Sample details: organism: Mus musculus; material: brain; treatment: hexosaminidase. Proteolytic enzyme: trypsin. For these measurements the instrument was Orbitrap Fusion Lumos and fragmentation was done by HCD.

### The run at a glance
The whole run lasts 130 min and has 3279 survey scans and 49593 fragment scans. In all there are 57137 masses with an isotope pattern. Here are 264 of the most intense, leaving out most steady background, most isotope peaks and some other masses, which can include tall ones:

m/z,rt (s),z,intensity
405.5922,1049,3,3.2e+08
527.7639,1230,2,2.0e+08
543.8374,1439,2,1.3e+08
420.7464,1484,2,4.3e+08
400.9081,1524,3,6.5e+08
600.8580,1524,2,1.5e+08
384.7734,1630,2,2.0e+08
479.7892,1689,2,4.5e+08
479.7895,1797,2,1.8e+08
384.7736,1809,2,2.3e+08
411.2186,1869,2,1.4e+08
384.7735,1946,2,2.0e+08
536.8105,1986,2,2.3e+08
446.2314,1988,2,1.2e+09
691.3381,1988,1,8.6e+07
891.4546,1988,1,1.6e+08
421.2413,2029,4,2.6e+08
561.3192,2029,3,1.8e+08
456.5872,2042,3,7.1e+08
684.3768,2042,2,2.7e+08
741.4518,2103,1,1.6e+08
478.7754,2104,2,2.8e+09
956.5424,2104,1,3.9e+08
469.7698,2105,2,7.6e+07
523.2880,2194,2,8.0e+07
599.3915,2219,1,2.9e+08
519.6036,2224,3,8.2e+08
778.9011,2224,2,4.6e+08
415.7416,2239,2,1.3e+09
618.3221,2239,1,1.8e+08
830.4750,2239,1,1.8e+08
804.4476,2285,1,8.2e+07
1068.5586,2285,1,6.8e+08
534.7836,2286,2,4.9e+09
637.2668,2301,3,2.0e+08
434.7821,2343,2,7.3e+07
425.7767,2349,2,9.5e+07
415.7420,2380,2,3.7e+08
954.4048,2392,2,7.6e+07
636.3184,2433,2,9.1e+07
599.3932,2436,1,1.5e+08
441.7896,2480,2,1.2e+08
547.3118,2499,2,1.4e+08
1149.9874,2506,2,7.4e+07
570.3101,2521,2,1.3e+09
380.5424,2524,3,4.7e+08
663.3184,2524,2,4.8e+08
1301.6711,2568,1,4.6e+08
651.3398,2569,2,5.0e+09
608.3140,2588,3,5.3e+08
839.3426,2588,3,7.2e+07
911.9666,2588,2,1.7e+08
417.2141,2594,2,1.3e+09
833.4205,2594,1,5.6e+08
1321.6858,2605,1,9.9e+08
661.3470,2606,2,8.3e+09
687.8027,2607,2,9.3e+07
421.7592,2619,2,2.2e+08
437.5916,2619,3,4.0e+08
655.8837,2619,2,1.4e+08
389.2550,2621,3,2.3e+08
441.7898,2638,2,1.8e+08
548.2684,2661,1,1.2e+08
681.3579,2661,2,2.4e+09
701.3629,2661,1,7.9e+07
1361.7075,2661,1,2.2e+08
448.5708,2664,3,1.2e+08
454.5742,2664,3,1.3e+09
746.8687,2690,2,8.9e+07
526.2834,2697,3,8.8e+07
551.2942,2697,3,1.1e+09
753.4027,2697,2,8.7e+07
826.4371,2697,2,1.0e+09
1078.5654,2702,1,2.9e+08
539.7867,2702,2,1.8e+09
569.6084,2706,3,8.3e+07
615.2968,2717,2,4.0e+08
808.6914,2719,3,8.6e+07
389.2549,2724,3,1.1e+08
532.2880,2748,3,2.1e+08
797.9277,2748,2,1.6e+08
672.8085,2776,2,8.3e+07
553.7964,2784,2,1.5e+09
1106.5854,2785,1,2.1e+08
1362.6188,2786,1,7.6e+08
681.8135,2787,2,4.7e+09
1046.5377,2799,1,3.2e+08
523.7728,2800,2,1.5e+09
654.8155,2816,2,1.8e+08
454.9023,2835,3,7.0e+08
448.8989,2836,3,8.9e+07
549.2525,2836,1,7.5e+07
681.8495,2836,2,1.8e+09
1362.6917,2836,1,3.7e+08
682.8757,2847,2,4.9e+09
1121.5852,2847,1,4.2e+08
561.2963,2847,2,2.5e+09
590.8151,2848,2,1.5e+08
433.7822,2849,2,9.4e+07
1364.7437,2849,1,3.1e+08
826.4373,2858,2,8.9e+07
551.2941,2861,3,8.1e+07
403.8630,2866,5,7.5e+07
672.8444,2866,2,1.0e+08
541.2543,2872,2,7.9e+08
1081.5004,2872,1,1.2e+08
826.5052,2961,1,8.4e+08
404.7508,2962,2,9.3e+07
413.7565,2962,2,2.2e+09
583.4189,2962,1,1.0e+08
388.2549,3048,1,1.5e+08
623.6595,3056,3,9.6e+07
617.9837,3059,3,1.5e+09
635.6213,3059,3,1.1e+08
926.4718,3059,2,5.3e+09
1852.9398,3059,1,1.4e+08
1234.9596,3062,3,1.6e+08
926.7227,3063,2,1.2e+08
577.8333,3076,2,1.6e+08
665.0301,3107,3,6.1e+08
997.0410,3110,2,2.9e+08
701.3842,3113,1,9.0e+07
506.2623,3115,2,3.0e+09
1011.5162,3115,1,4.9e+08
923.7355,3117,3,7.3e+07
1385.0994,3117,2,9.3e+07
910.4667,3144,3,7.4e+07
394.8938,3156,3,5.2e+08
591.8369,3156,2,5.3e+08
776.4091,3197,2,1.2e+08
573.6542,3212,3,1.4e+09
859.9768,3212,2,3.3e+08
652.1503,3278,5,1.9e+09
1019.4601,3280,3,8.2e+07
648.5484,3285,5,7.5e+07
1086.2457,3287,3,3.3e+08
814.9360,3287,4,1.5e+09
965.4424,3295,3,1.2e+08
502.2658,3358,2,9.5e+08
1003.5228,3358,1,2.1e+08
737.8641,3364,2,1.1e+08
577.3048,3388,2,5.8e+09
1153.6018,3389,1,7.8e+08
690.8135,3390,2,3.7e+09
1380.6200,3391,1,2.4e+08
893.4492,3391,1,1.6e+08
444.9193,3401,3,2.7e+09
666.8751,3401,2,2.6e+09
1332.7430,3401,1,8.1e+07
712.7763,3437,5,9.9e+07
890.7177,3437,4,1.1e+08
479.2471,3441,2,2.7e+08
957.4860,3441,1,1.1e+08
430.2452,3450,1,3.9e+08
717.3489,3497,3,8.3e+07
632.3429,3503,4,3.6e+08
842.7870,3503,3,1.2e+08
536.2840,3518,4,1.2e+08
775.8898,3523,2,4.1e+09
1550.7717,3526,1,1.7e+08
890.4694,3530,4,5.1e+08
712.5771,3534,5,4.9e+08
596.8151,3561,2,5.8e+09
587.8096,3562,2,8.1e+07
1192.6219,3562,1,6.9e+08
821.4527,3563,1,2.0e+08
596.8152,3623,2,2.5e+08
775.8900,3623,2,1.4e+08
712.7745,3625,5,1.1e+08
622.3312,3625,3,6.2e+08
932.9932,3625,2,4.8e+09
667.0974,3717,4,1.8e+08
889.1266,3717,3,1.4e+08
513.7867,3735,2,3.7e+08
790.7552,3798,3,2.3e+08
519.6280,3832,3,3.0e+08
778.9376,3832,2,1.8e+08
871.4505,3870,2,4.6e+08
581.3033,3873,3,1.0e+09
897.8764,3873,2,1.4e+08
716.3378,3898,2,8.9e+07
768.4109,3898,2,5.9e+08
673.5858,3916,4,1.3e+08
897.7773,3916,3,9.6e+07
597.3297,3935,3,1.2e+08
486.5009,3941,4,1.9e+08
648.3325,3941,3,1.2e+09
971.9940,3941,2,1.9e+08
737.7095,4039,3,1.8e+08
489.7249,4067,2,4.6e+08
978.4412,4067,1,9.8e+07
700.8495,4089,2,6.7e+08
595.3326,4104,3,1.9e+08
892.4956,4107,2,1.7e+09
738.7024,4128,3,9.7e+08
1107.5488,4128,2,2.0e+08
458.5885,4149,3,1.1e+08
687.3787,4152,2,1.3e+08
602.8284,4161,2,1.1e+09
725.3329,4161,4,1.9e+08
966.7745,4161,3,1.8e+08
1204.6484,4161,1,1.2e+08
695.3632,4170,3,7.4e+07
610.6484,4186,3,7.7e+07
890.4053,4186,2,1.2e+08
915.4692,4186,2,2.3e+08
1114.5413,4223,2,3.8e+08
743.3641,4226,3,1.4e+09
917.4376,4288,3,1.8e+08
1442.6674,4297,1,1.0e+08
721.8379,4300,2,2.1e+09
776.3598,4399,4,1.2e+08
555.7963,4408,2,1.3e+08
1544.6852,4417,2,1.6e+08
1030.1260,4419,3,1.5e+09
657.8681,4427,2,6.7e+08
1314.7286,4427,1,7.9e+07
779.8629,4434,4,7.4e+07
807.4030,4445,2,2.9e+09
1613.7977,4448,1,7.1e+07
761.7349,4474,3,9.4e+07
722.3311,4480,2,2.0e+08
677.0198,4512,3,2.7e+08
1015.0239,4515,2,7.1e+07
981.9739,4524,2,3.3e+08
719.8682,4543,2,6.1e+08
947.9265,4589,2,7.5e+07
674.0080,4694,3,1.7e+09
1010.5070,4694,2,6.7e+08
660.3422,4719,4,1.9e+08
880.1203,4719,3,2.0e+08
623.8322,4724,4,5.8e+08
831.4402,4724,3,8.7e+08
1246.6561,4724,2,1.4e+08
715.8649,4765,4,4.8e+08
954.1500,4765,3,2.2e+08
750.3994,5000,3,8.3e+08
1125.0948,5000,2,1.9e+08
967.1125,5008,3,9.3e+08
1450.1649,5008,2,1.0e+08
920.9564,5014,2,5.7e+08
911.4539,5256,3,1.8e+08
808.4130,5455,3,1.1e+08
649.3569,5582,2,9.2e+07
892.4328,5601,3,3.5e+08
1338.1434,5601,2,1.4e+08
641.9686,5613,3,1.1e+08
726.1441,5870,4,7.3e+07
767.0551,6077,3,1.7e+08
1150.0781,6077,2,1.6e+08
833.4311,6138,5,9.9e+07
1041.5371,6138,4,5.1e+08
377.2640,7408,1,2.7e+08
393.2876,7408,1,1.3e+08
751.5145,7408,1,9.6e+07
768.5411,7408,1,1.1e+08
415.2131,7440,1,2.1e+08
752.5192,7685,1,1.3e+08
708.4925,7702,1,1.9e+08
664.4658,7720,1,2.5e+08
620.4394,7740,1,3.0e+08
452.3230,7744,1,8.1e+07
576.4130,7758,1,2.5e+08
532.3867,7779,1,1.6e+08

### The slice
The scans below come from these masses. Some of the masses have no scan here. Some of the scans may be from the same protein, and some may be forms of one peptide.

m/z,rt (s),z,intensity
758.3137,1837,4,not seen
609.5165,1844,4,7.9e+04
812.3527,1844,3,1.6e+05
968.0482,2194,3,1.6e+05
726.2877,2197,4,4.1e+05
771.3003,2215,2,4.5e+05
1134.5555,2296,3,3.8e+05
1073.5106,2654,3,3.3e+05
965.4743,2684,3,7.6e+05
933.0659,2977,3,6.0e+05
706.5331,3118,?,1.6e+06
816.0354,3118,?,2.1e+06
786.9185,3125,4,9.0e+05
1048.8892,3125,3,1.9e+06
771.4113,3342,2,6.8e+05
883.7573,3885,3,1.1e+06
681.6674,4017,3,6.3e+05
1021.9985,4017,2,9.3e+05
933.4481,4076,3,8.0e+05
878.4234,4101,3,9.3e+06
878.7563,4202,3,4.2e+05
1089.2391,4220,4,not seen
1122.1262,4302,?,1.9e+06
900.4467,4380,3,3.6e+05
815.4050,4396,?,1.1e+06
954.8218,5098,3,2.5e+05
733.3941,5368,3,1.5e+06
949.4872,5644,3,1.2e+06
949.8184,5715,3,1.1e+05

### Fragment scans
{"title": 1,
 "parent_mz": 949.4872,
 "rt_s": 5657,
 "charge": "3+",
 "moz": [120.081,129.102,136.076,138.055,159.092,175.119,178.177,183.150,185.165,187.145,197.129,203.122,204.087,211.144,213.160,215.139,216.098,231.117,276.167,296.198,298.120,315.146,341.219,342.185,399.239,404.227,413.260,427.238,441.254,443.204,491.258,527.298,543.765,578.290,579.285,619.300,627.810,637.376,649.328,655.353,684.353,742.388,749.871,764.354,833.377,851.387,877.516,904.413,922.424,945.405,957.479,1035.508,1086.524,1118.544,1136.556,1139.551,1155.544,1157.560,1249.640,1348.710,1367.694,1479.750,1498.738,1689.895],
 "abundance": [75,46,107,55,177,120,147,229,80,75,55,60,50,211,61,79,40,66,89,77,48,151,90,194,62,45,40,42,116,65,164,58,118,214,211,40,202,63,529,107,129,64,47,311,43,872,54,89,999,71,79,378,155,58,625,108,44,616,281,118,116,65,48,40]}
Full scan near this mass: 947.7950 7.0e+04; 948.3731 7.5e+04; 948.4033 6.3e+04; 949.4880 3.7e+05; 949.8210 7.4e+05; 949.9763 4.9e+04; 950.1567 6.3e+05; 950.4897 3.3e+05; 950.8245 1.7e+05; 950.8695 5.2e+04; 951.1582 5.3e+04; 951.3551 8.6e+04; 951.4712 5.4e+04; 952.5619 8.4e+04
Possible peptides:
  LVWQQSSQEAPIMVITLASDASSQTR, firm, 99%
Source protein: Protein bassoon (Bsn, O88737)
Matched peaks: W immonium at 159.092; y1+ at 175.119; PI-CO internal at 183.150; a2+ at 185.165; IT-CO internal at 187.145; IT-H2O internal at 197.129; MV-CO internal at 203.122; PI internal at 211.144; b2+ at 213.160; IT internal at 215.139; QS internal at 216.098; MV internal at 231.117; y2+ at 276.167; WQ internal at 315.146; PIM internal at 342.185; b3+ at 399.239; y3+ at 404.227; PIMV internal at 441.254; WQQ internal at 443.204; y4+ at 491.258; b4+ at 527.298; y5+ at 578.290; y6+ at 649.328; b5+ at 655.353; b6+ at 742.388; y7+ at 764.354; y8-H2O+ at 833.377; y8+ at 851.387; y9-H2O+ at 904.413; y9+ at 922.424; b8+ at 957.479; y10+ at 1035.508; b9+ at 1086.524; y11-H2O+ at 1118.544; y11+ at 1136.556; b10-H2O+ at 1139.551; b10+ at 1157.560; y12+ at 1249.640; y13+ at 1348.710; b12+ at 1367.694; y14+ at 1479.750; b13+ at 1498.738; y16+ at 1689.895

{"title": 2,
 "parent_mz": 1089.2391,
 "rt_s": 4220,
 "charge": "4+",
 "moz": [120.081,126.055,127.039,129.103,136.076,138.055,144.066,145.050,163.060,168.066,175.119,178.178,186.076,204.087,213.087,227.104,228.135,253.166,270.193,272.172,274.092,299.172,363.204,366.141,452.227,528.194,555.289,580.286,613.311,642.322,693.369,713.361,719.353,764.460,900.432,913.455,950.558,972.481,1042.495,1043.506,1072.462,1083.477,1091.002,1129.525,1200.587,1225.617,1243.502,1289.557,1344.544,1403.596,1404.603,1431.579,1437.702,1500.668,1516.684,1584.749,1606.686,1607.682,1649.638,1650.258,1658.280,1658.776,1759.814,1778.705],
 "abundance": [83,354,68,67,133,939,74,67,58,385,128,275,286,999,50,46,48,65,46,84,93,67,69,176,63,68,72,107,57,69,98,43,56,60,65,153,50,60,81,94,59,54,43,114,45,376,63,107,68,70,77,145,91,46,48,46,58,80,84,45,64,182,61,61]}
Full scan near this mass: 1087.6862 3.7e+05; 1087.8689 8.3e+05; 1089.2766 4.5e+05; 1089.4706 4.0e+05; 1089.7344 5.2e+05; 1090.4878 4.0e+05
Possible peptides:
  LRPHFLSVC[+57.0215]DPDFSQINC[+57.0215]SEGYIQNYR with an N-glycan of about 1038 Da, composition not settled, good, 90%
Source protein: Phospholipid phosphatase 3 (Plpp3, Q99JY8)
Matched peaks: F immonium at 120.081; Y immonium at 136.076; ox HexNAc fragment at 138.055; ox HexNAc fragment at 144.066; ox HexNAc-2H2O at 168.066; y1+ at 175.119; ox HexNAc-H2O at 186.076; ox HexNAc at 204.087; DP internal at 213.087; IN internal at 228.135; b2-NH3+ at 253.166; b2+ at 270.193; ox HexHexNAc at 366.141; y3+ at 452.227; ox Hex2HexNAc at 528.194; y4+ at 580.286; b10++ at 613.311; y5+ at 693.369; b12++ at 719.353; b6+ at 764.460; b15++ at 900.432; y7+ at 913.455; b8+ at 950.558; y8+ at 1042.495; y8+ 13C at 1043.506; y9+ at 1129.525; b10+ at 1225.617; y10+ at 1289.557; y11+ at 1403.596; y11+ 13C at 1404.603; b12+ at 1437.702; y12+ at 1516.684; b13+ at 1584.749; Y0++ at 1658.280; Y0++ 13C at 1658.776; Y1++ at 1759.814

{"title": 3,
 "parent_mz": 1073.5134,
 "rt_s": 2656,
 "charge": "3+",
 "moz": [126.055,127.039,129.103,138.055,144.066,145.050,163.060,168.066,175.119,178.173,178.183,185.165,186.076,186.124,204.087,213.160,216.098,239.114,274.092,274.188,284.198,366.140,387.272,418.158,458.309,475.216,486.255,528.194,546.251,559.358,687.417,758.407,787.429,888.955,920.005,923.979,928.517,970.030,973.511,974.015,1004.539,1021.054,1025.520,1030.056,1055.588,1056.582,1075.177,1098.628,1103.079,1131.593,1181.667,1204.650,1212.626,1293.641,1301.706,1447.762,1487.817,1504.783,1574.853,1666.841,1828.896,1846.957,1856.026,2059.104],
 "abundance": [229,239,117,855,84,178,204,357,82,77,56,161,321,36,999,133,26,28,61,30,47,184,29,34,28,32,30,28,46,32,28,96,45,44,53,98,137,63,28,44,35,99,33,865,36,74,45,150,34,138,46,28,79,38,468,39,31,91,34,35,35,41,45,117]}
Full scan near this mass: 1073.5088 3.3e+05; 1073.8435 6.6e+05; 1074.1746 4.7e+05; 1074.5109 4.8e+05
Possible peptides:
  IVASDSGKPSLNQTALVR, glycosylated (about 1363 Da of glycan, composition uncertain), good, 90%
Source protein: Protocadherin-9 (PCDH9, Q9HC56, Homo sapiens)
Matched peaks: ox HexNAc fragment at 138.055; ox HexNAc fragment at 144.066; ox HexNAc-2H2O at 168.066; y1+ at 175.119; a2+ at 185.165; ox HexNAc-H2O at 186.076; GK internal at 186.124; ox HexNAc at 204.087; b2+ at 213.160; y2+ at 274.188; b3+ at 284.198; ox HexHexNAc at 366.140; y3+ at 387.272; y4+ at 458.309; b5+ at 486.255; ox Hex2HexNAc at 528.194; y5+ at 559.358; y6+ at 687.417; b8+ at 758.407; Y0++ at 928.517; Y1++ at 1030.056; y10+ at 1098.628; Y1+Fuc++ at 1103.079; Y2++ at 1131.593; Y3++ at 1212.626; Y4++ at 1293.641; Y0+ at 1856.026; Y1+ at 2059.104

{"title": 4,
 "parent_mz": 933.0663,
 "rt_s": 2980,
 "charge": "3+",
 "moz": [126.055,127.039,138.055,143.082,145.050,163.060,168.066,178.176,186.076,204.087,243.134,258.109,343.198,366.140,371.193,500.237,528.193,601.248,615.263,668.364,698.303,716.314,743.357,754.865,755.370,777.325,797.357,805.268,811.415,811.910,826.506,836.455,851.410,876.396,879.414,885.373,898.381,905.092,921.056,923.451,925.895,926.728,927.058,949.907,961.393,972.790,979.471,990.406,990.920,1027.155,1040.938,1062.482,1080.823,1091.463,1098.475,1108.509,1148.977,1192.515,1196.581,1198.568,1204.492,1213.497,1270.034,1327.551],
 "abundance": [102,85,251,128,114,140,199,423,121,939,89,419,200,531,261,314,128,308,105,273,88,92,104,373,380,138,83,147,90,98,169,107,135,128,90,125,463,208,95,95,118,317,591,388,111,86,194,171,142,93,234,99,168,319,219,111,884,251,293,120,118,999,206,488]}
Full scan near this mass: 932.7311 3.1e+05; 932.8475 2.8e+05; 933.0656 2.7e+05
Possible peptides:
  AADLEDTTEEETAKDN[+0.9840]GEVEDQEEK selected as M+1, fair, 65%
Source protein: SRSF protein kinase 2 (Srpk2, O54781), if the peptide is right
Matched peaks: b2+ at 143.082; LE internal at 243.134; b3+ at 258.109; a4+ at 343.198; b4+ at 371.193; b5+ at 500.237; b6+ at 615.263; b7-H2O+ at 698.303; b7+ at 716.314; y6+ at 777.325; y7+ at 876.396; y23+++ at 885.373; y16++ at 925.895; precursor-H2O+++ at 926.728; precursor-NH3+++ at 927.058; y17++ at 990.406; y18++ at 1040.938; y19++ at 1091.463; y20++ at 1148.977; b11+ at 1204.492; y21++ at 1213.497; y22++ at 1270.034; y23++ at 1327.551

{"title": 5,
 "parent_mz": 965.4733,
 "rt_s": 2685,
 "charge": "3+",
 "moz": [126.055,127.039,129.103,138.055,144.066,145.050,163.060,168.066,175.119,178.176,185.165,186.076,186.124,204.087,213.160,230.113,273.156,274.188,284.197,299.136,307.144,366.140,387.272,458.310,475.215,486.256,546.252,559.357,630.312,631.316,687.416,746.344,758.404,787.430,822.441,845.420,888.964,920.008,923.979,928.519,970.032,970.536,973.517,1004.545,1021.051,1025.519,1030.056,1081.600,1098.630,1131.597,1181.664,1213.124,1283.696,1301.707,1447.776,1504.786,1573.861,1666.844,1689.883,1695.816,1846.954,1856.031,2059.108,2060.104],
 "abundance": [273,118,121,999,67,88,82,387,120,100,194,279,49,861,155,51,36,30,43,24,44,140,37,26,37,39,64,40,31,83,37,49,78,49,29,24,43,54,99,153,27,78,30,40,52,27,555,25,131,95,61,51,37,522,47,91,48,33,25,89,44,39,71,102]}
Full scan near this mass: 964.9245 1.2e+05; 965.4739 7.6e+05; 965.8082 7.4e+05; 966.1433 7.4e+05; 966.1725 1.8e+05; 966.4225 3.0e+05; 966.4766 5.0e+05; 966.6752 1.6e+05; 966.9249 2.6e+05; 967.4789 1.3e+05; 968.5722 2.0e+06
Possible peptides:
  IVASDSGKPSLNQTALVR plus an N-glycan near 1038 Da; its composition is open, good, 90%
Source protein: Protocadherin-9 (PCDH9, Q9HC56, Homo sapiens)
Matched peaks: ox HexNAc fragment at 138.055; ox HexNAc fragment at 144.066; ox HexNAc-2H2O at 168.066; y1+ at 175.119; a2+ at 185.165; ox HexNAc-H2O at 186.076; GK internal at 186.124; ox HexNAc at 204.087; b2+ at 213.160; QT internal at 230.113; SGK internal at 273.156; y2+ at 274.188; b3+ at 284.197; ox HexHexNAc at 366.140; y3+ at 387.272; y4+ at 458.310; b5+ at 486.256; y5+ at 559.357; b7+ at 630.312; y6+ at 687.416; b8+ at 758.404; y16++ at 822.441; Y0++ at 928.519; Y1++ at 1030.056; y10-NH3+ at 1081.600; y10+ at 1098.630; Y2++ at 1131.597; Y0+ at 1856.031; Y1+ at 2059.108; Y1+ 13C at 2060.104

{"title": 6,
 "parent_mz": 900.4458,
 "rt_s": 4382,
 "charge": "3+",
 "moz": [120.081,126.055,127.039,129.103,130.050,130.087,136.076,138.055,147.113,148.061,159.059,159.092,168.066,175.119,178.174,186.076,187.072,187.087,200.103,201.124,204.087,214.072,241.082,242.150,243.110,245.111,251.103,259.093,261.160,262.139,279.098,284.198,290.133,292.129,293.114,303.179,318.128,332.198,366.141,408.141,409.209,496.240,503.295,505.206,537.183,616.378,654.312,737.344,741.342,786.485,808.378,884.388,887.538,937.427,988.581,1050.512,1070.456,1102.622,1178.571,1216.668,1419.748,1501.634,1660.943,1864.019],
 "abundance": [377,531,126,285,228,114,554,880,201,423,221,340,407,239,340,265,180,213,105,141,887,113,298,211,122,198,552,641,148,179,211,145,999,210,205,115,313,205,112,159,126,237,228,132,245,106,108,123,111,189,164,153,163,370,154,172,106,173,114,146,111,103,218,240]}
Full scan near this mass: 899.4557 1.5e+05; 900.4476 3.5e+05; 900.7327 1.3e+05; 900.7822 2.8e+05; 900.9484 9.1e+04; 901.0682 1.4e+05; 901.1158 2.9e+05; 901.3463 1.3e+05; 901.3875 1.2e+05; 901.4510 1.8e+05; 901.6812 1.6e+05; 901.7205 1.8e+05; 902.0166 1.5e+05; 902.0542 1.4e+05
Possible peptides:
  LFALNNTTGLITVQR with an N-glycan of about 1038 Da, composition not settled, good, 90%
Source protein: Protocadherin-9 (PCDH9, Q9HC56, Homo sapiens)
Matched peaks: F immonium at 120.081; ox HexNAc fragment at 138.055; ox HexNAc-2H2O at 168.066; y1+ at 175.119; ox HexNAc-H2O at 186.076; ox HexNAc at 204.087; b2+ at 261.160; GLI internal at 284.198; y2+ at 303.179; b3+ at 332.198; ox HexHexNAc at 366.141; y4+ at 503.295; y5+ at 616.378; y7+ at 786.485; y8+ at 887.538; y9+ at 988.581; y10+ at 1102.622; y11+ at 1216.668; Y0+ at 1660.943; Y1+ at 1864.019

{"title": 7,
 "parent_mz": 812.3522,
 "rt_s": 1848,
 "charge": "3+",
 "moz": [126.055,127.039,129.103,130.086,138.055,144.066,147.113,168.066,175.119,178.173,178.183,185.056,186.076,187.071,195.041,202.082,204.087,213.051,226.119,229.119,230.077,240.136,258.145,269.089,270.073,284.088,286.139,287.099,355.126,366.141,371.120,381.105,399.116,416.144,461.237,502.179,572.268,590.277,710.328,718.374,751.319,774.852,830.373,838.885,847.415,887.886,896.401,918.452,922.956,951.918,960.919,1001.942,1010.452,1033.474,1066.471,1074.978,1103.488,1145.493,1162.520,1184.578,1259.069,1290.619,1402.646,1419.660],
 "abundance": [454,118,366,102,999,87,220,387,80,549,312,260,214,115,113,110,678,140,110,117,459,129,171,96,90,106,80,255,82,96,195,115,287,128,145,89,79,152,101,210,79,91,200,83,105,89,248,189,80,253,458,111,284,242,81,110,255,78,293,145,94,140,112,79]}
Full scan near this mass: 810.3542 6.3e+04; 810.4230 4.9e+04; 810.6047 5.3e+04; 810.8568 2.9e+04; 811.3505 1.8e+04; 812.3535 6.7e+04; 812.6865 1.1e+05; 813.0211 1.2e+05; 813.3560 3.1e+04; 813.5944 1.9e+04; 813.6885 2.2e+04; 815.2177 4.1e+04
Possible peptides:
  DNGEVEDQEEKEDAEKENAEK, firm, 99%
Source protein: SRSF protein kinase 2 (Srpk2, O54781)
Matched peaks: y1-H2O+ at 129.103; y1-NH3+ at 130.086; y1+ at 147.113; GE internal at 187.071; a2+ at 202.082; b2-NH3+ at 213.051; EV internal at 229.119; b2+ at 230.077; y2-H2O+ at 258.145; b3-H2O+ at 269.089; b3-NH3+ at 270.073; GEV internal at 286.139; b3+ at 287.099; b4-NH3+ at 399.116; b4+ at 416.144; y4+ at 461.237; EDQE internal at 502.179; y5-H2O+ at 572.268; y5+ at 590.277; y12++ at 710.328; y6+ at 718.374; y13++ at 774.852; y14++ at 838.885; y7+ at 847.415; y15-NH3++ at 887.886; y15++ at 896.401; y8+ at 918.452; y16-H2O++ at 951.918; y16++ at 960.919; y17-NH3++ at 1001.942; y17++ at 1010.452; y9+ at 1033.474; y18-NH3++ at 1066.471; y18++ at 1074.978; y19++ at 1103.488; y10-NH3+ at 1145.493; y10+ at 1162.520; y11+ at 1290.619; y12-NH3+ at 1402.646; y12+ at 1419.660

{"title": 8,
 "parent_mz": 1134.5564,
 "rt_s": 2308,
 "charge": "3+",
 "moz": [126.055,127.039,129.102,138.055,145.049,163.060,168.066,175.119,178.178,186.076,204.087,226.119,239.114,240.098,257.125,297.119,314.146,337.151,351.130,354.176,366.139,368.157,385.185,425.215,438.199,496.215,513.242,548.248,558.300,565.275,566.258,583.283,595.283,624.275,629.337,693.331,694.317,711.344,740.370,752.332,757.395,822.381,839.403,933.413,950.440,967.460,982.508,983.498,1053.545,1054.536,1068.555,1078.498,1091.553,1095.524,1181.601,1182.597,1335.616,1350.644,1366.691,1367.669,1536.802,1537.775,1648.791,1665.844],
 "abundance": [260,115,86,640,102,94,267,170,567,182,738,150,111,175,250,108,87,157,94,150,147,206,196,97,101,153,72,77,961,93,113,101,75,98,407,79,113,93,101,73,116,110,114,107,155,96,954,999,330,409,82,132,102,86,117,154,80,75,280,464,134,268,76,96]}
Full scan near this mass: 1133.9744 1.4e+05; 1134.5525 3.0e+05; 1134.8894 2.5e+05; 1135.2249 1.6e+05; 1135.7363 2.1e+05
Possible peptides:
  QPQTQQQQQQQQQQQGLGQQAPQ[+0.9840]QAPSQAR selected as M+1, fair, 75%
Source protein: Protein bassoon (Bsn, O88737), if the peptide is right
Matched peaks: y1+ at 175.119; b2+ at 226.119; QQ internal at 257.125; QQG internal at 314.146; b3-NH3+ at 337.151; b3+ at 354.176; QQQ internal at 385.185; QQAP internal at 425.215; b4-NH3+ at 438.199; QQQQ internal at 513.242; y5+ at 558.300; b5-H2O+ at 565.275; b5-NH3+ at 566.258; b5+ at 583.283; y6+ at 629.337; b6-H2O+ at 693.331; b6-NH3+ at 694.317; b6+ at 711.344; y7-NH3+ at 740.370; y7+ at 757.395; b7-NH3+ at 822.381; b7+ at 839.403; b8-NH3+ at 950.440; b8+ at 967.460; y9+ at 983.498; y10+ at 1054.536; b9-NH3+ at 1078.498; b9+ at 1095.524; y11+ at 1182.597; y13-NH3+ at 1350.644; y13+ at 1367.669; y15+ at 1537.775; y16+ at 1665.844

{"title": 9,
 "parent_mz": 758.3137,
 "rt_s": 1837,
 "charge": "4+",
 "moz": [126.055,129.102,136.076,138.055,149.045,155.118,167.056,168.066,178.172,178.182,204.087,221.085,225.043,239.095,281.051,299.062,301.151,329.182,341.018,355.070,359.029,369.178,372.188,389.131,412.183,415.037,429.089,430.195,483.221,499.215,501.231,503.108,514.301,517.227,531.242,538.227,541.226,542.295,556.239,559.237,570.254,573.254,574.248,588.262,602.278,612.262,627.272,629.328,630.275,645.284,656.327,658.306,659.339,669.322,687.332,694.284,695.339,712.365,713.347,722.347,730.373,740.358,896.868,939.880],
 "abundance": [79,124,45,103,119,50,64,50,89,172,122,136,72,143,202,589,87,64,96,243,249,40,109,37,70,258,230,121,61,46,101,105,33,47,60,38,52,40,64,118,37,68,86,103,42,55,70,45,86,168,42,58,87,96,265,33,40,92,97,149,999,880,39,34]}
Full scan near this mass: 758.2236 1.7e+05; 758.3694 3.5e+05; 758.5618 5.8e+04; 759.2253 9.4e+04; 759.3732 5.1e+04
Possible peptides:
  KDADVEYDSESSSSGLGHSSDDSSSHGC[+57.0215]K, tentative, 60%
Source protein: Sorting nexin-10 (Snx10, Q9CWT3), if the peptide is right
Matched peaks: y1-H2O+ at 129.102; Y immonium at 136.076; b4-H2O+ at 412.183; b4+ at 430.195; y4+ at 501.231; y5-H2O+ at 570.254; y5+ at 588.262; b6+ at 658.306; y19++ at 939.880

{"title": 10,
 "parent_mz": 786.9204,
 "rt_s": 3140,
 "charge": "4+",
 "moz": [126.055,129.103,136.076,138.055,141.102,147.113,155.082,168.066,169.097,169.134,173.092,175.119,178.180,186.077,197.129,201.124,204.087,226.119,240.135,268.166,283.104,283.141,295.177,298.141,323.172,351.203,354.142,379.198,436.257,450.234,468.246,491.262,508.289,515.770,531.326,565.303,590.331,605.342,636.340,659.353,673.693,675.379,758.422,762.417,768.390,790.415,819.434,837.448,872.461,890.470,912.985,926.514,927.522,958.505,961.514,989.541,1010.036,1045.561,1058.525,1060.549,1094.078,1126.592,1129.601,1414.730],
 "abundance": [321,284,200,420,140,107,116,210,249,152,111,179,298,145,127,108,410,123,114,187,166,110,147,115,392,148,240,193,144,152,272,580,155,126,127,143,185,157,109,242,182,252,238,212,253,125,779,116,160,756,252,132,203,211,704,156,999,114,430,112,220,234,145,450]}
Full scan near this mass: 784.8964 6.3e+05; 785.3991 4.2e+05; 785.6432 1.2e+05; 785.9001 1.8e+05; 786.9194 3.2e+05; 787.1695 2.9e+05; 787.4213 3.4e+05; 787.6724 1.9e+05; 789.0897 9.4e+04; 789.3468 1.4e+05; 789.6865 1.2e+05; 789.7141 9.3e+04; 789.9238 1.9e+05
Possible peptides:
  EAPVAPAPGPAPAPPPGQKPAGEAVAGSGSGVLSR, firm, 99%
Source protein: Protein bassoon (Bsn, O88737)
Matched peaks: AP-CO internal at 141.102; PG internal at 155.082; AP internal at 169.097; PV-CO internal at 169.134; a2+ at 173.092; y1+ at 175.119; PV internal at 197.129; LS internal at 201.124; APG internal at 226.119; APA internal at 240.135; APV internal at 268.166; PGQ internal at 283.141; b3+ at 298.141; PAPG internal at 323.172; b4-H2O+ at 379.198; PVAPA internal at 436.257; b5-H2O+ at 450.234; b5+ at 468.246; PAPGPA internal at 491.262; PPGQK internal at 508.289; y5+ at 531.326; b6+ at 565.303; PPPGQK internal at 605.342; b7+ at 636.340; y22+++ at 673.693; y7+ at 675.379; y8+ at 762.417; b9+ at 790.415; y9+ at 819.434; y10-H2O+ at 872.461; y10+ at 890.470; y20++ at 912.985; b11+ at 958.505; y21++ at 961.514; y11+ at 989.541; y22++ at 1010.036; y23++ at 1045.561; y24++ at 1094.078; b13+ at 1126.592; y25++ at 1129.601; y16+ at 1414.730

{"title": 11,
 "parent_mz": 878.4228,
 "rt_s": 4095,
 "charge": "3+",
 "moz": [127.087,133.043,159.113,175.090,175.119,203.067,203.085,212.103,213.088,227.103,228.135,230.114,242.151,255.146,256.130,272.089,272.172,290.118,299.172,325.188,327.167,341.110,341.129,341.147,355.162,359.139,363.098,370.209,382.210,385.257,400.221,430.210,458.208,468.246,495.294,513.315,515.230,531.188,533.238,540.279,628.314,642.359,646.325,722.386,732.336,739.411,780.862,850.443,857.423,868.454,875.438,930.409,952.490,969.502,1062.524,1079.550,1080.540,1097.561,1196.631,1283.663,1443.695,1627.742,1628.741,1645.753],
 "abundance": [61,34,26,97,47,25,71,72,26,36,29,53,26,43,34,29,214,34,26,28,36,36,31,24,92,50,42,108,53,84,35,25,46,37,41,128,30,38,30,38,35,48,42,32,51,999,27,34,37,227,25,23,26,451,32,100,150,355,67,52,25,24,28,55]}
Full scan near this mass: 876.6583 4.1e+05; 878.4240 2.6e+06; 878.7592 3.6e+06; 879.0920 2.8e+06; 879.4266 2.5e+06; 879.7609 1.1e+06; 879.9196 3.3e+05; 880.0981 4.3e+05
Possible peptides:
  AMSSVGIQTISDC[+57.0215]SVQTEPEQLPR, firm, 99%
Source protein: Protein bassoon (Bsn, O88737)
Matched peaks: C(cam) immonium at 133.043; a2+ at 175.090; y1+ at 175.119; SD internal at 203.067; b2+ at 203.085; QT-H2O internal at 212.103; EP internal at 227.103; VQ internal at 228.135; QT internal at 230.114; IQ internal at 242.151; y2-NH3+ at 255.146; y2+ at 272.172; b3+ at 290.118; GIQ internal at 299.172; PEQ internal at 355.162; b4-H2O+ at 359.139; SDC[+57.0215] internal at 363.098; y6++ at 370.209; y3+ at 385.257; GIQT internal at 400.221; b5-H2O+ at 458.208; PEQL internal at 468.246; y4+ at 513.315; b6-H2O+ at 515.230; b6+ at 533.238; y9-H2O++ at 540.279; b7-H2O+ at 628.314; y5+ at 642.359; b7+ at 646.325; y6-NH3+ at 722.386; y6+ at 739.411; y7-H2O+ at 850.443; b9-H2O+ at 857.423; y7+ at 868.454; b9+ at 875.438; y8+ at 969.502; y9-H2O+ at 1079.550; y9-NH3+ at 1080.540; y9+ at 1097.561; y10+ at 1196.631; y11+ at 1283.663; y12+ at 1443.695; y14-H2O+ at 1627.742; y14-H2O+ 13C at 1628.741; y14+ at 1645.753

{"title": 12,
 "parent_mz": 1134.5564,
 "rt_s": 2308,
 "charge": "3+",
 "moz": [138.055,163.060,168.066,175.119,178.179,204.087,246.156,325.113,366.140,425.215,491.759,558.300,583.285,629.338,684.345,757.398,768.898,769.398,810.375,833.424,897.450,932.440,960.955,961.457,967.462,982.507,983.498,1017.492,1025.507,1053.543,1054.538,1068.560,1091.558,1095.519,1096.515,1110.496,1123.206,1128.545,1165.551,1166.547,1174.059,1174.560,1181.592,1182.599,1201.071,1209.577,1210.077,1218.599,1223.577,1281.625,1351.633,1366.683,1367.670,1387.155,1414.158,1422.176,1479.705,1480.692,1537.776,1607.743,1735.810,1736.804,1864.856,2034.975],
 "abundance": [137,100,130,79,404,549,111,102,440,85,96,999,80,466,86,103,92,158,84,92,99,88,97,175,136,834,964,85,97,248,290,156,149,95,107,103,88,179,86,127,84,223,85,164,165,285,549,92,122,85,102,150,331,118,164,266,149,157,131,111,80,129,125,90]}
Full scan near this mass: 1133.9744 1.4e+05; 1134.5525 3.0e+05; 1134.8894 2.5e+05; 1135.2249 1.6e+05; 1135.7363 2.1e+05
Possible peptides:
  QPQTQQQQQQQQQQQGLGQQAPQ[+0.9840]QAPSQAR selected as M+1, good, 90%
Source protein: Protein bassoon (Bsn, O88737)
Matched peaks: y1+ at 175.119; y2+ at 246.156; QQAP internal at 425.215; y5+ at 558.300; b5+ at 583.285; y6+ at 629.338; y13++ at 684.345; y7+ at 757.398; y15++ at 769.398; y16++ at 833.424; y17++ at 897.450; b8+ at 967.462; y9+ at 983.498; y19++ at 1025.507; y10+ at 1054.538; b9+ at 1095.519; b9+ 13C at 1096.515; precursor-NH3+++ at 1128.545; y11-NH3+ at 1165.551; y11-NH3+ 13C at 1166.547; y11+ at 1182.599; b10+ at 1223.577; y23++ at 1281.625; b11+ at 1351.633; y13+ at 1367.670; b12+ at 1479.705; y15+ at 1537.776; b13+ at 1607.743; b14+ at 1735.810; b14+ 13C at 1736.804

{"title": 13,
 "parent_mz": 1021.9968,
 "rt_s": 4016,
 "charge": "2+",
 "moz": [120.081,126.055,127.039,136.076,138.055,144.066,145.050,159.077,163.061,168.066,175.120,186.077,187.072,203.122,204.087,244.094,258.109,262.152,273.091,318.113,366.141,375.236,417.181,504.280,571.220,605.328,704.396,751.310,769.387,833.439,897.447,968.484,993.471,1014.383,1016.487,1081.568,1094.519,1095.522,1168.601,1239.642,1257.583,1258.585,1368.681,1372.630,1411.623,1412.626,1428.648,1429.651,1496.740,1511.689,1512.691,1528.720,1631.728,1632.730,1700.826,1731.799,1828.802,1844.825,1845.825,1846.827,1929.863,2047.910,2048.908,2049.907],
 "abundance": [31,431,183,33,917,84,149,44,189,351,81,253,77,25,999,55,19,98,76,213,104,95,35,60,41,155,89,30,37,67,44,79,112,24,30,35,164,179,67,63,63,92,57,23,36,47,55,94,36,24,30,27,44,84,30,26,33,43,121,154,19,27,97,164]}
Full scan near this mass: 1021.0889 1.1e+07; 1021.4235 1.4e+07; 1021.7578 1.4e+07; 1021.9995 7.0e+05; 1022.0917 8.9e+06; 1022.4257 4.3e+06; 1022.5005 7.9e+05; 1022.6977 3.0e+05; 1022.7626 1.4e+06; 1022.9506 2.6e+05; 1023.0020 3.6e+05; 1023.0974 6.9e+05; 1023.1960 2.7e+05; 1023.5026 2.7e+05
Possible peptides:
  GDAVGFQEASLAQYSATTAR, good, 90%
Source protein: Protein bassoon (Bsn, O88737)
Matched peaks: F immonium at 120.081; Y immonium at 136.076; y1+ at 175.120; b3+ at 244.094; y7+ at 769.387; y8+ at 897.447; y9+ at 968.484; y10+ at 1081.568; y11+ at 1168.601; y12+ at 1239.642; b13-NH3+ at 1257.583; b13-NH3+ 13C at 1258.585; y13+ at 1368.681; y14+ at 1496.740; y16+ at 1700.826

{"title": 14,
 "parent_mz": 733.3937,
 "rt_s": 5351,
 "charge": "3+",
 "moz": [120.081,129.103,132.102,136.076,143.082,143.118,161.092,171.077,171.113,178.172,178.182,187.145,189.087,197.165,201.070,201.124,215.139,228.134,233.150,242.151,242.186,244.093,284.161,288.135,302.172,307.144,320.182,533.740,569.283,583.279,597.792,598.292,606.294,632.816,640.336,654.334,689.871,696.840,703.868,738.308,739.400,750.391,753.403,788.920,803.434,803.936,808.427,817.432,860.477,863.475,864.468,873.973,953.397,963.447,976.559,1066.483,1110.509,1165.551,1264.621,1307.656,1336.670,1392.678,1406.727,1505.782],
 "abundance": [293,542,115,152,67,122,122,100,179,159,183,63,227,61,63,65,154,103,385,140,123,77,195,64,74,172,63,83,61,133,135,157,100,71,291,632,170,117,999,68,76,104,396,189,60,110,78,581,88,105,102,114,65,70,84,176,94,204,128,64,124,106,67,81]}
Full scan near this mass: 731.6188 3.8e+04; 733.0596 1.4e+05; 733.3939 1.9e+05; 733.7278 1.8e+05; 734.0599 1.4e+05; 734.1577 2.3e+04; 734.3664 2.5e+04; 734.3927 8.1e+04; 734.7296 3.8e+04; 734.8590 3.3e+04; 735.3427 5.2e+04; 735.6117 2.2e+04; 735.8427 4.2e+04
Possible peptides:
  KLMKAC[+57.0215]SSVAPRPPQDFHK selected as M+1, speculative, 30%
Matched peaks: F immonium at 120.081; y1-H2O+ at 129.103; b2+ at 242.186; y12++ at 689.871; b14-H2O++ at 753.403; b15-H2O++ at 817.432; b14-H2O+ at 1505.782

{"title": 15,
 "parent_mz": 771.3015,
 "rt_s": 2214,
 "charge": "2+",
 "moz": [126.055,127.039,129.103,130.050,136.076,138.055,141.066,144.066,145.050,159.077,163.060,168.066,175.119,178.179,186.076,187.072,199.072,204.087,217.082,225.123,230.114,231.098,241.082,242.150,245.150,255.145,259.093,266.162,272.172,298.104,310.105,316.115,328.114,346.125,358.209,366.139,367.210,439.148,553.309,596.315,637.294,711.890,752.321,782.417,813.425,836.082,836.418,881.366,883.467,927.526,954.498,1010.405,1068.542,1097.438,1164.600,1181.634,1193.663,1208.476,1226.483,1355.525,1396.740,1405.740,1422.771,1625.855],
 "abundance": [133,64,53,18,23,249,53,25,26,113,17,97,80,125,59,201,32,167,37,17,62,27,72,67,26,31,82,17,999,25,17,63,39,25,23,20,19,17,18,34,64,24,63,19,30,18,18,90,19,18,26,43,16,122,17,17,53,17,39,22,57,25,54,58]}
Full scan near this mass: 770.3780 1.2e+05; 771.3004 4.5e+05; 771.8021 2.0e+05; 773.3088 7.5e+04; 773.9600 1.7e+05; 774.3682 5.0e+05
Possible peptides:
  GEEESEEDSYDPR, firm, 99%
Source protein: Protein bassoon (Bsn, O88737)
Matched peaks: Y immonium at 136.076; a2+ at 159.077; y1+ at 175.119; b2+ at 187.072; ES-H2O internal at 199.072; ES internal at 217.082; EE-CO internal at 231.098; EE-H2O internal at 241.082; y2-NH3+ at 255.145; EE internal at 259.093; y2+ at 272.172; b3-H2O+ at 298.104; b3+ at 316.115; EES-H2O internal at 328.114; EES internal at 346.125; y5+ at 637.294; y6+ at 752.321; y7+ at 881.366; y8+ at 1010.405; y9+ at 1097.438; y10-H2O+ at 1208.476; y10+ at 1226.483; y11+ at 1355.525

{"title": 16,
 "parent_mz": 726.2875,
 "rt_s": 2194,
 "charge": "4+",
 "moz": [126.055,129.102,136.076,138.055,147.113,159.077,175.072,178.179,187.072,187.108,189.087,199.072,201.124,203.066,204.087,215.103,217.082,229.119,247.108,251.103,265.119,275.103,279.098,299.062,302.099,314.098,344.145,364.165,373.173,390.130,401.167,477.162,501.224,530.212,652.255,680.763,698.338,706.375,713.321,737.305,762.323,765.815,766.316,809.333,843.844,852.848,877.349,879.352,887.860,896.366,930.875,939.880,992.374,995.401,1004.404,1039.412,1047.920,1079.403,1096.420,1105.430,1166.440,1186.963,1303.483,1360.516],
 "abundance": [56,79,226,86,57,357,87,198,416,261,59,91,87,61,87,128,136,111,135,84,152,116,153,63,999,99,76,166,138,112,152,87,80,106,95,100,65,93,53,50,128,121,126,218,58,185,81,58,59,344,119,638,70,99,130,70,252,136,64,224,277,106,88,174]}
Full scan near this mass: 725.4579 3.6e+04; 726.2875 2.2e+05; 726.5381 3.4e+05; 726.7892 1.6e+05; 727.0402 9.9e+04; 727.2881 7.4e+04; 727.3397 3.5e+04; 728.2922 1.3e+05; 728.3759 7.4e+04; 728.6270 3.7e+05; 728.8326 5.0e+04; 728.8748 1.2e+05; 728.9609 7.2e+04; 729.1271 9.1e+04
Possible peptides:
  DADVEYDSESSSSGLGHSSDDSSSHGC[+57.0215]K, firm, 99%
Source protein: Sorting nexin-10 (Snx10, Q9CWT3)
Matched peaks: y1-H2O+ at 129.102; Y immonium at 136.076; y1+ at 147.113; a2+ at 159.077; SS internal at 175.072; b2+ at 187.072; DV-CO internal at 187.108; SE-CO internal at 189.087; SE-H2O internal at 199.072; VE-CO internal at 201.124; DS internal at 203.066; DV internal at 215.103; SE internal at 217.082; VE internal at 229.119; YD-CO internal at 251.103; YD internal at 279.098; b3+ at 302.099; DVE internal at 344.145; y3+ at 364.165; a4+ at 373.173; b4+ at 401.167; y4+ at 501.224; b5+ at 530.212; y12++ at 652.255; y13++ at 680.763; y14++ at 737.305; y7+ at 762.323; y15++ at 765.815; y15++ 13C at 766.316; y16++ at 809.333; y17-H2O++ at 843.844; y17++ at 852.848; y8+ at 877.349; y18++ at 896.366; y19-H2O++ at 930.875; y19++ at 939.880; y9+ at 992.374; y20-H2O++ at 995.401; y20++ at 1004.404; y21-NH3++ at 1039.412; y21++ at 1047.920; y10+ at 1079.403; y22-H2O++ at 1096.420; y22++ at 1105.430; y11+ at 1166.440; y23++ at 1186.963; y13+ at 1360.516

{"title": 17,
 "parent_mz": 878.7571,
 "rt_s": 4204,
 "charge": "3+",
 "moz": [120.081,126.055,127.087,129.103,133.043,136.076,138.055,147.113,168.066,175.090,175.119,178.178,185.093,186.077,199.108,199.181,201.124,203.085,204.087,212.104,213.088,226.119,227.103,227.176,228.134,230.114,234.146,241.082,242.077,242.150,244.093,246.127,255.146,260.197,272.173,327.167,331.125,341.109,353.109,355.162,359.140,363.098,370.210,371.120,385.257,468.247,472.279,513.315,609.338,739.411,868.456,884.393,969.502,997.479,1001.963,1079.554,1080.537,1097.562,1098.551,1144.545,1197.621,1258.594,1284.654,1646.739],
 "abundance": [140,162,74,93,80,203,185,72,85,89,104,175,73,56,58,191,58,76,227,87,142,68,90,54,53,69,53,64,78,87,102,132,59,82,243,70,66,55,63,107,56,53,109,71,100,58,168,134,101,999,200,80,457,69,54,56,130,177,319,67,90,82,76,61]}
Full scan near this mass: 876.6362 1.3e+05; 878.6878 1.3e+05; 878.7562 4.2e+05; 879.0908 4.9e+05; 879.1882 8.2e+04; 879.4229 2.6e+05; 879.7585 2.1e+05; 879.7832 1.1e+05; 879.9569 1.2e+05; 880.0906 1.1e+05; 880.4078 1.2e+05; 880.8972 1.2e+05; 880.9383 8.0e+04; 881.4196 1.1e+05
Compared with scan 11, this peptide measures about 1.00 Da heavier. Shared peaks include scan 11's y1+, y2+, y3+, y4+, y6+, y6++, y7+ and y8+. Moved by the same mass: scan 11's y9+ to 1098.551, y10+ to 1197.621, y11+ to 1284.654, y14+ to 1646.739.
Possible peptides:
  AMSSVGIQTISDC[+57.0215]SVQ[+0.9840]TEPEQLPR, tentative, 50%
  AMSSVGIQTISDC[+57.0215]SVQTEPEQLPR selected as M+1, speculative, 10%
  AMSSVGIQ[+0.9840]TISDC[+57.0215]SVQTEPEQLPR, speculative, 5%
Source protein: Protein bassoon (Bsn, O88737), if the peptide is right
Matched peaks (first sequence): C(cam) immonium at 133.043; a2+ at 175.090; y1+ at 175.119; EP-CO internal at 199.108; IS internal at 201.124; b2+ at 203.085; QT-H2O internal at 212.104; EP internal at 227.103; QT internal at 230.114; IQ internal at 242.150; y2-NH3+ at 255.146; y2+ at 272.173; PEQ internal at 355.162; b4-H2O+ at 359.140; SDC[+57.0215] internal at 363.098; y6++ at 370.210; y3+ at 385.257; PEQL internal at 468.247; y4+ at 513.315; y6+ at 739.411; y7+ at 868.456; y8+ at 969.502; y9-H2O+ at 1080.537; y9+ at 1098.551; y10+ at 1197.621; y11+ at 1284.654; y14+ at 1646.739

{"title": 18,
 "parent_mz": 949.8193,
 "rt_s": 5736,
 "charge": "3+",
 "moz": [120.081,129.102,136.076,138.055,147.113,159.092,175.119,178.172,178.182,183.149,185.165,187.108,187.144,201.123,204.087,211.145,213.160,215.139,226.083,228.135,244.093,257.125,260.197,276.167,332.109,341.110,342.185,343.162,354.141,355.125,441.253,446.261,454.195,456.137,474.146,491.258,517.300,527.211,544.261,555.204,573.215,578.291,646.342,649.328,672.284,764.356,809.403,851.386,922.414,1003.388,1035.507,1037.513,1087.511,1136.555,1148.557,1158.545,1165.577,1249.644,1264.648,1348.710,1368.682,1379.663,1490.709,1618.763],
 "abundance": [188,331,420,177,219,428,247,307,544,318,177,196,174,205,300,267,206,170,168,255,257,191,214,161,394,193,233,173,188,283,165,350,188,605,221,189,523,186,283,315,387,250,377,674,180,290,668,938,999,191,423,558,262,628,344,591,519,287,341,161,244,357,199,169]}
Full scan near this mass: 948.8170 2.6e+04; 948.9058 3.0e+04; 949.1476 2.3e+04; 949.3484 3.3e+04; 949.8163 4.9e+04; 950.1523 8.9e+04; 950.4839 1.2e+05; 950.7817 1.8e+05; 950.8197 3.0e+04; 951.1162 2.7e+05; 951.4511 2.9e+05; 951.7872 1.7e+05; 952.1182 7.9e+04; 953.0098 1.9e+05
Possible peptides:
  LVWQ[+0.9840]QSSQEAPIMVITLASDASSQTR, tentative, 40%
  LVWQQ[+0.9840]SSQEAPIMVITLASDASSQTR, speculative, 35%
  LVWQQSSQ[+0.9840]EAPIMVITLASDASSQTR, speculative, 20%
Source protein: Protein bassoon (Bsn, O88737)
Matched peaks (first sequence): W immonium at 159.092; y1+ at 175.119; a2+ at 185.165; b2+ at 213.160; y2+ at 276.167; PIM internal at 342.185; PIMV internal at 441.253; y4+ at 491.258; y5+ at 578.291; y6+ at 649.328; y7+ at 764.356; y8+ at 851.386; y10+ at 1035.507; b9+ at 1087.511; y11+ at 1136.555; b10+ at 1158.545; y12+ at 1249.644; y13+ at 1348.710; b12+ at 1368.682

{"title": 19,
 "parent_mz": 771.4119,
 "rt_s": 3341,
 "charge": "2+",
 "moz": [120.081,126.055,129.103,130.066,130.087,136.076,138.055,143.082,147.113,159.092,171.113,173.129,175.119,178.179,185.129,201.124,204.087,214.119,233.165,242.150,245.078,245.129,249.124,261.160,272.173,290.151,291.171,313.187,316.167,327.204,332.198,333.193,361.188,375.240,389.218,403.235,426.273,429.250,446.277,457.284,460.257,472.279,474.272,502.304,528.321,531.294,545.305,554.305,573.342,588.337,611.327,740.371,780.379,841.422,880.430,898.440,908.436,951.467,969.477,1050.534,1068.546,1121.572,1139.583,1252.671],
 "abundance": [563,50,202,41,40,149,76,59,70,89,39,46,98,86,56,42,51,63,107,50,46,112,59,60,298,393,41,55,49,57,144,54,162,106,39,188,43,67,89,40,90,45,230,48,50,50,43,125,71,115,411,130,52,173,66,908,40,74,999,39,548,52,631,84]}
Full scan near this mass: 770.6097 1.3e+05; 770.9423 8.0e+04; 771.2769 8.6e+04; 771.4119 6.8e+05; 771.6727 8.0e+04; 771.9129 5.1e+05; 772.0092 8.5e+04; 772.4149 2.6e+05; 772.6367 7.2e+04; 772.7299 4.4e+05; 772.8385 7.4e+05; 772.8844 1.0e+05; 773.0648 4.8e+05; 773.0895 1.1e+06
Possible peptides:
  AAFIAVAGTEGPGQPR, firm, 99%
Source protein: Protein bassoon (Bsn, O88737)
Matched peaks: F immonium at 120.081; b2+ at 143.082; AV internal at 171.113; y1+ at 175.119; IA internal at 185.129; FI-CO internal at 233.165; AVA internal at 242.150; FI internal at 261.160; y2+ at 272.173; b3+ at 290.151; AFI internal at 332.198; a4+ at 375.240; b4+ at 403.235; a5+ at 446.277; b5+ at 474.272; y5+ at 554.305; b6+ at 573.342; y6+ at 611.327; y7+ at 740.371; y8+ at 841.422; y9-H2O+ at 880.430; y9+ at 898.440; y10-H2O+ at 951.467; y10+ at 969.477; y11-H2O+ at 1050.534; y11+ at 1068.546; y12-H2O+ at 1121.572; y12+ at 1139.583; y13+ at 1252.671

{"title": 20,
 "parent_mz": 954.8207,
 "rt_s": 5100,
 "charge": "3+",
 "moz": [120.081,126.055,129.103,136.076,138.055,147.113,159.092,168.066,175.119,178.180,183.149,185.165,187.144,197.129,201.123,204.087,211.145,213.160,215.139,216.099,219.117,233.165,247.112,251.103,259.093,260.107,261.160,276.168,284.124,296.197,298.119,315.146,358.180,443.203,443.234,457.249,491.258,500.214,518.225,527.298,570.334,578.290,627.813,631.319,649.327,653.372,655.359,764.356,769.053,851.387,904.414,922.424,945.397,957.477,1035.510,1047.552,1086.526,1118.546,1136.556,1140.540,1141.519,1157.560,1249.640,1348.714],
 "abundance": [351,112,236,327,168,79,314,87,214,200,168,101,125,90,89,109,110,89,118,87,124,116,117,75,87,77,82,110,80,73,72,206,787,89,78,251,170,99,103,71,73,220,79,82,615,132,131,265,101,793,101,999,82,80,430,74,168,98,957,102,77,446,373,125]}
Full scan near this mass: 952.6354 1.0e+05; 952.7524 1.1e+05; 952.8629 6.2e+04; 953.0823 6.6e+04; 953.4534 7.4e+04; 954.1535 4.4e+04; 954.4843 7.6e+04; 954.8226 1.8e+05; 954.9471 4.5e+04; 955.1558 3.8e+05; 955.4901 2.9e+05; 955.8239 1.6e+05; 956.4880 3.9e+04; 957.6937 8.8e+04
Against scan 1, the neutral mass is about 16.00 Da heavier. Recurring here: scan 1's y6+, y7+, y8+, y9+, y10+, y11+, y12+ and y13+.
Possible peptides:
  LVWQQSSQEAPIM[+15.9949]VITLASDASSQTR, firm, 99%
Source protein: Protein bassoon (Bsn, O88737)
Matched peaks: W immonium at 159.092; y1+ at 175.119; PI-CO internal at 183.149; a2+ at 185.165; IT-CO internal at 187.144; IT-H2O internal at 197.129; PI internal at 211.145; b2+ at 213.160; IT internal at 215.139; QS internal at 216.099; M[+15.9949]V-CO internal at 219.117; M[+15.9949]V internal at 247.112; y2+ at 276.168; WQ internal at 315.146; PIM[+15.9949] internal at 358.180; WQQ internal at 443.203; PIM[+15.9949]V internal at 457.249; y4+ at 491.258; b4+ at 527.298; PIM[+15.9949]VI internal at 570.334; y5+ at 578.290; y6-H2O+ at 631.319; y6+ at 649.327; b5+ at 655.359; y7+ at 764.356; y8+ at 851.387; y9-H2O+ at 904.414; y9+ at 922.424; b8+ at 957.477; y10+ at 1035.510; b9+ at 1086.526; y11-H2O+ at 1118.546; y11+ at 1136.556; b10-NH3+ at 1140.540; b10+ at 1157.560; y12+ at 1249.640; y13+ at 1348.714

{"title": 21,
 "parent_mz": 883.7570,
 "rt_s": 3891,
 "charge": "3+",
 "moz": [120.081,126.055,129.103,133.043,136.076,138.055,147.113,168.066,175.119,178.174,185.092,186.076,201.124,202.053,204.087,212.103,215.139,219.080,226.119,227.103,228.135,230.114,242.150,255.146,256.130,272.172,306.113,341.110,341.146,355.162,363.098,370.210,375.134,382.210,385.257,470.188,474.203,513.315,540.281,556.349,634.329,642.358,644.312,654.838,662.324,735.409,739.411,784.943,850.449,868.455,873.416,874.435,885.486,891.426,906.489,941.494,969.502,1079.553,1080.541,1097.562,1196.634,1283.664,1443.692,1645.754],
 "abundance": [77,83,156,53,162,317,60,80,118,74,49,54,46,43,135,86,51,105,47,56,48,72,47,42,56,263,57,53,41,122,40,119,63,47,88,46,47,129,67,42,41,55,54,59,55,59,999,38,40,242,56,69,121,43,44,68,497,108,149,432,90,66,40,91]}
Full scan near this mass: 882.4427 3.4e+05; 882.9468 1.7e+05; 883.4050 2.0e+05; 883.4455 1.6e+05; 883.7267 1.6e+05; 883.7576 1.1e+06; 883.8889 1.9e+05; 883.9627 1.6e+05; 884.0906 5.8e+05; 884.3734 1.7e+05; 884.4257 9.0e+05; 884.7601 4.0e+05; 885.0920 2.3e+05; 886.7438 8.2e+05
Relative to scan 11, this peptide measures about 16.00 Da heavier. The peaks in common include scan 11's y6++, y7+, y8+, y9+, y10+, y11+, y12+ and y14+. Shifted by that mass: that scan's b3+ to 306.113, b7+ to 662.324, b9+ to 891.426.
Possible peptides:
  AM[+15.9949]SSVGIQTISDC[+57.0215]SVQTEPEQLPR, firm, 99%
Source protein: Protein bassoon (Bsn, O88737)
Matched peaks: C(cam) immonium at 133.043; y1+ at 175.119; IS internal at 201.124; QT-H2O internal at 212.103; TI internal at 215.139; b2+ at 219.080; EP internal at 227.103; VQ internal at 228.135; QT internal at 230.114; IQ internal at 242.150; y2-NH3+ at 255.146; y2+ at 272.172; b3+ at 306.113; PEQ internal at 355.162; SDC[+57.0215] internal at 363.098; y6++ at 370.210; b4-H2O+ at 375.134; y3+ at 385.257; b5-H2O+ at 474.203; y4+ at 513.315; y9-H2O++ at 540.281; a7+ at 634.329; y5+ at 642.358; b7-H2O+ at 644.312; b7+ at 662.324; y6+ at 739.411; y7-H2O+ at 850.449; y7+ at 868.455; b9-H2O+ at 873.416; b9+ at 891.426; y8+ at 969.502; y9-H2O+ at 1079.553; y9-NH3+ at 1080.541; y9+ at 1097.562; y10+ at 1196.634; y11+ at 1283.664; y12+ at 1443.692; y14+ at 1645.754

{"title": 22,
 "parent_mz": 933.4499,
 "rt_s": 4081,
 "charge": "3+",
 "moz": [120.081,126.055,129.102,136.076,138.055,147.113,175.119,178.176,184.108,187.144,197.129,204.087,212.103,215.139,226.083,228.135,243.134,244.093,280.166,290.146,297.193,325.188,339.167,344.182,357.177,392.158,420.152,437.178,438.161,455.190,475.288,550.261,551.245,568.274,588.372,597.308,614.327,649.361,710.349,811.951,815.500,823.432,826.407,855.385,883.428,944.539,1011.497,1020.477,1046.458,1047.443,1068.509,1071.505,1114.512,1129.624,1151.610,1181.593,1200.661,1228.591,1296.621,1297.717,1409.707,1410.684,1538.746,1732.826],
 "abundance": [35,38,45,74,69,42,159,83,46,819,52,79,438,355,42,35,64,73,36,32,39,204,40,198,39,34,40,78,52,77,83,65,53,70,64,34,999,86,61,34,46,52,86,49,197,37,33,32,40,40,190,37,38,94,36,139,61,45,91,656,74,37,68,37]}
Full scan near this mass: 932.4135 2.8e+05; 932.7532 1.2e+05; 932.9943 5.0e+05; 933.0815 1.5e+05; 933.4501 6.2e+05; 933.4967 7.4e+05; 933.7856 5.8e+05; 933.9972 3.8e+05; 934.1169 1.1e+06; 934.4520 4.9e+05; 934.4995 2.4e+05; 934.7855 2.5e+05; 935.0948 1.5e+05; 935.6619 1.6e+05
Possible peptides:
  TIELNSTGSYGHELDLGQGPDPNLDR, firm, 99%
Source protein: Protein bassoon (Bsn, O88737)
Matched peaks: Y immonium at 136.076; y1+ at 175.119; PN-CO internal at 184.108; a2+ at 187.144; b2-H2O+ at 197.129; PN internal at 212.103; b2+ at 215.139; LN internal at 228.135; IE internal at 243.134; y2+ at 290.146; PNL internal at 325.188; ELN-H2O internal at 339.167; b3+ at 344.182; ELN internal at 357.177; y5+ at 614.327; y7+ at 826.407; y8+ at 883.428; y19++ at 1020.477; y10+ at 1068.509; y21++ at 1114.512; y11+ at 1181.593; y12+ at 1296.621; y13+ at 1409.707; y14+ at 1538.746; y16+ at 1732.826
Further peaks fit a co-eluting peptide: ENPNLPAGQENIITAGVK, charge 2, m/z 932.99; its peaks: y1+ at 147.113; b2+ at 244.093; b4+ at 455.190; y5+ at 475.288; b5+ at 568.274; y6+ at 588.372; y8+ at 815.500; y9+ at 944.539; y11+ at 1129.624; y12+ at 1200.661; y13+ at 1297.717

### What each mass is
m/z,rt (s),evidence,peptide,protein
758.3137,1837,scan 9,KDADVEYDSESSSSGLGHSSDDSSSHGC[+57.0215]K (uncertain),"Snx10, if the peptide is right"
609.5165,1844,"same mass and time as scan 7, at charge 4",DNGEVEDQEEKEDAEKENAEK,Srpk2
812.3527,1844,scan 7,DNGEVEDQEEKEDAEKENAEK,Srpk2
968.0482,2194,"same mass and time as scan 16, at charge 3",DADVEYDSESSSSGLGHSSDDSSSHGC[+57.0215]K,Snx10
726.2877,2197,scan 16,DADVEYDSESSSSGLGHSSDDSSSHGC[+57.0215]K,Snx10
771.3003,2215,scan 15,GEEESEEDSYDPR,Bsn
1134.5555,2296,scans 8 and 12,QPQTQQQQQQQQQQQGLGQQAPQ[+0.9840]QAPSQAR selected as M+1,Bsn
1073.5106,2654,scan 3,IVASDSGKPSLNQTALVR carrying about 1363 Da of N-glycan of unsettled composition,PCDH9
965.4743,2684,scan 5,"IVASDSGKPSLNQTALVR with an N-glycan of about 1038 Da, composition not settled",PCDH9
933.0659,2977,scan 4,AADLEDTTEEETAKDN[+0.9840]GEVEDQEEK selected as M+1 (uncertain),"Srpk2, if the peptide is right"
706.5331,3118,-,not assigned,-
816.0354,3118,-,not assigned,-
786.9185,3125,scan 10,EAPVAPAPGPAPAPPPGQKPAGEAVAGSGSGVLSR,Bsn
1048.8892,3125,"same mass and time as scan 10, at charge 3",EAPVAPAPGPAPAPPPGQKPAGEAVAGSGSGVLSR,Bsn
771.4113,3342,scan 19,AAFIAVAGTEGPGQPR,Bsn
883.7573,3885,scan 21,AM[+15.9949]SSVGIQTISDC[+57.0215]SVQTEPEQLPR,Bsn
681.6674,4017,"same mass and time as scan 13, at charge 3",GDAVGFQEASLAQYSATTAR,Bsn
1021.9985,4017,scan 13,GDAVGFQEASLAQYSATTAR,Bsn
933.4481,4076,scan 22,TIELNSTGSYGHELDLGQGPDPNLDR,Bsn
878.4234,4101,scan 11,AMSSVGIQTISDC[+57.0215]SVQTEPEQLPR,Bsn
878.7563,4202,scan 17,AMSSVGIQTISDC[+57.0215]SVQ[+0.9840]TEPEQLPR (uncertain),"Bsn, if the peptide is right"
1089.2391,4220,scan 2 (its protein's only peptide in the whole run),LRPHFLSVC[+57.0215]DPDFSQINC[+57.0215]SEGYIQNYR carrying about 1038 Da of N-glycan of unsettled composition,Plpp3 (rests on one peptide)
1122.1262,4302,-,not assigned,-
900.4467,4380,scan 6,"LFALNNTTGLITVQR, glycosylated (about 1038 Da of glycan, composition uncertain)",PCDH9
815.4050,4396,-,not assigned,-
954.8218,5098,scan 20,LVWQQSSQEAPIM[+15.9949]VITLASDASSQTR,Bsn
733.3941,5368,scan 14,KLMKAC[+57.0215]SSVAPRPPQDFHK selected as M+1 (only a guess),-
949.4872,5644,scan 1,LVWQQSSQEAPIMVITLASDASSQTR,Bsn
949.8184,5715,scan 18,LVWQ[+0.9840]QSSQEAPIMVITLASDASSQTR (site uncertain),Bsn

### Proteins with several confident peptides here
- Scans 1, 10, 11, 12, 13, 15, 18, 19, 20, 21 and 22: 8 peptides of Protein bassoon (Bsn, O88737). These scans cover residues 943-968, 1548-1573, 2082-2101, 2325-2359, 2516-2531, 2669-2692, 3297-3309 and 3784-3813 of its 3942 residues. Scans 8 and 17 may belong here too.
- Scans 3, 5 and 6: 2 peptides of Protocadherin-9 (PCDH9, Q9HC56, Homo sapiens). These scans cover residues 302-316 and 439-456 of its 1237 residues.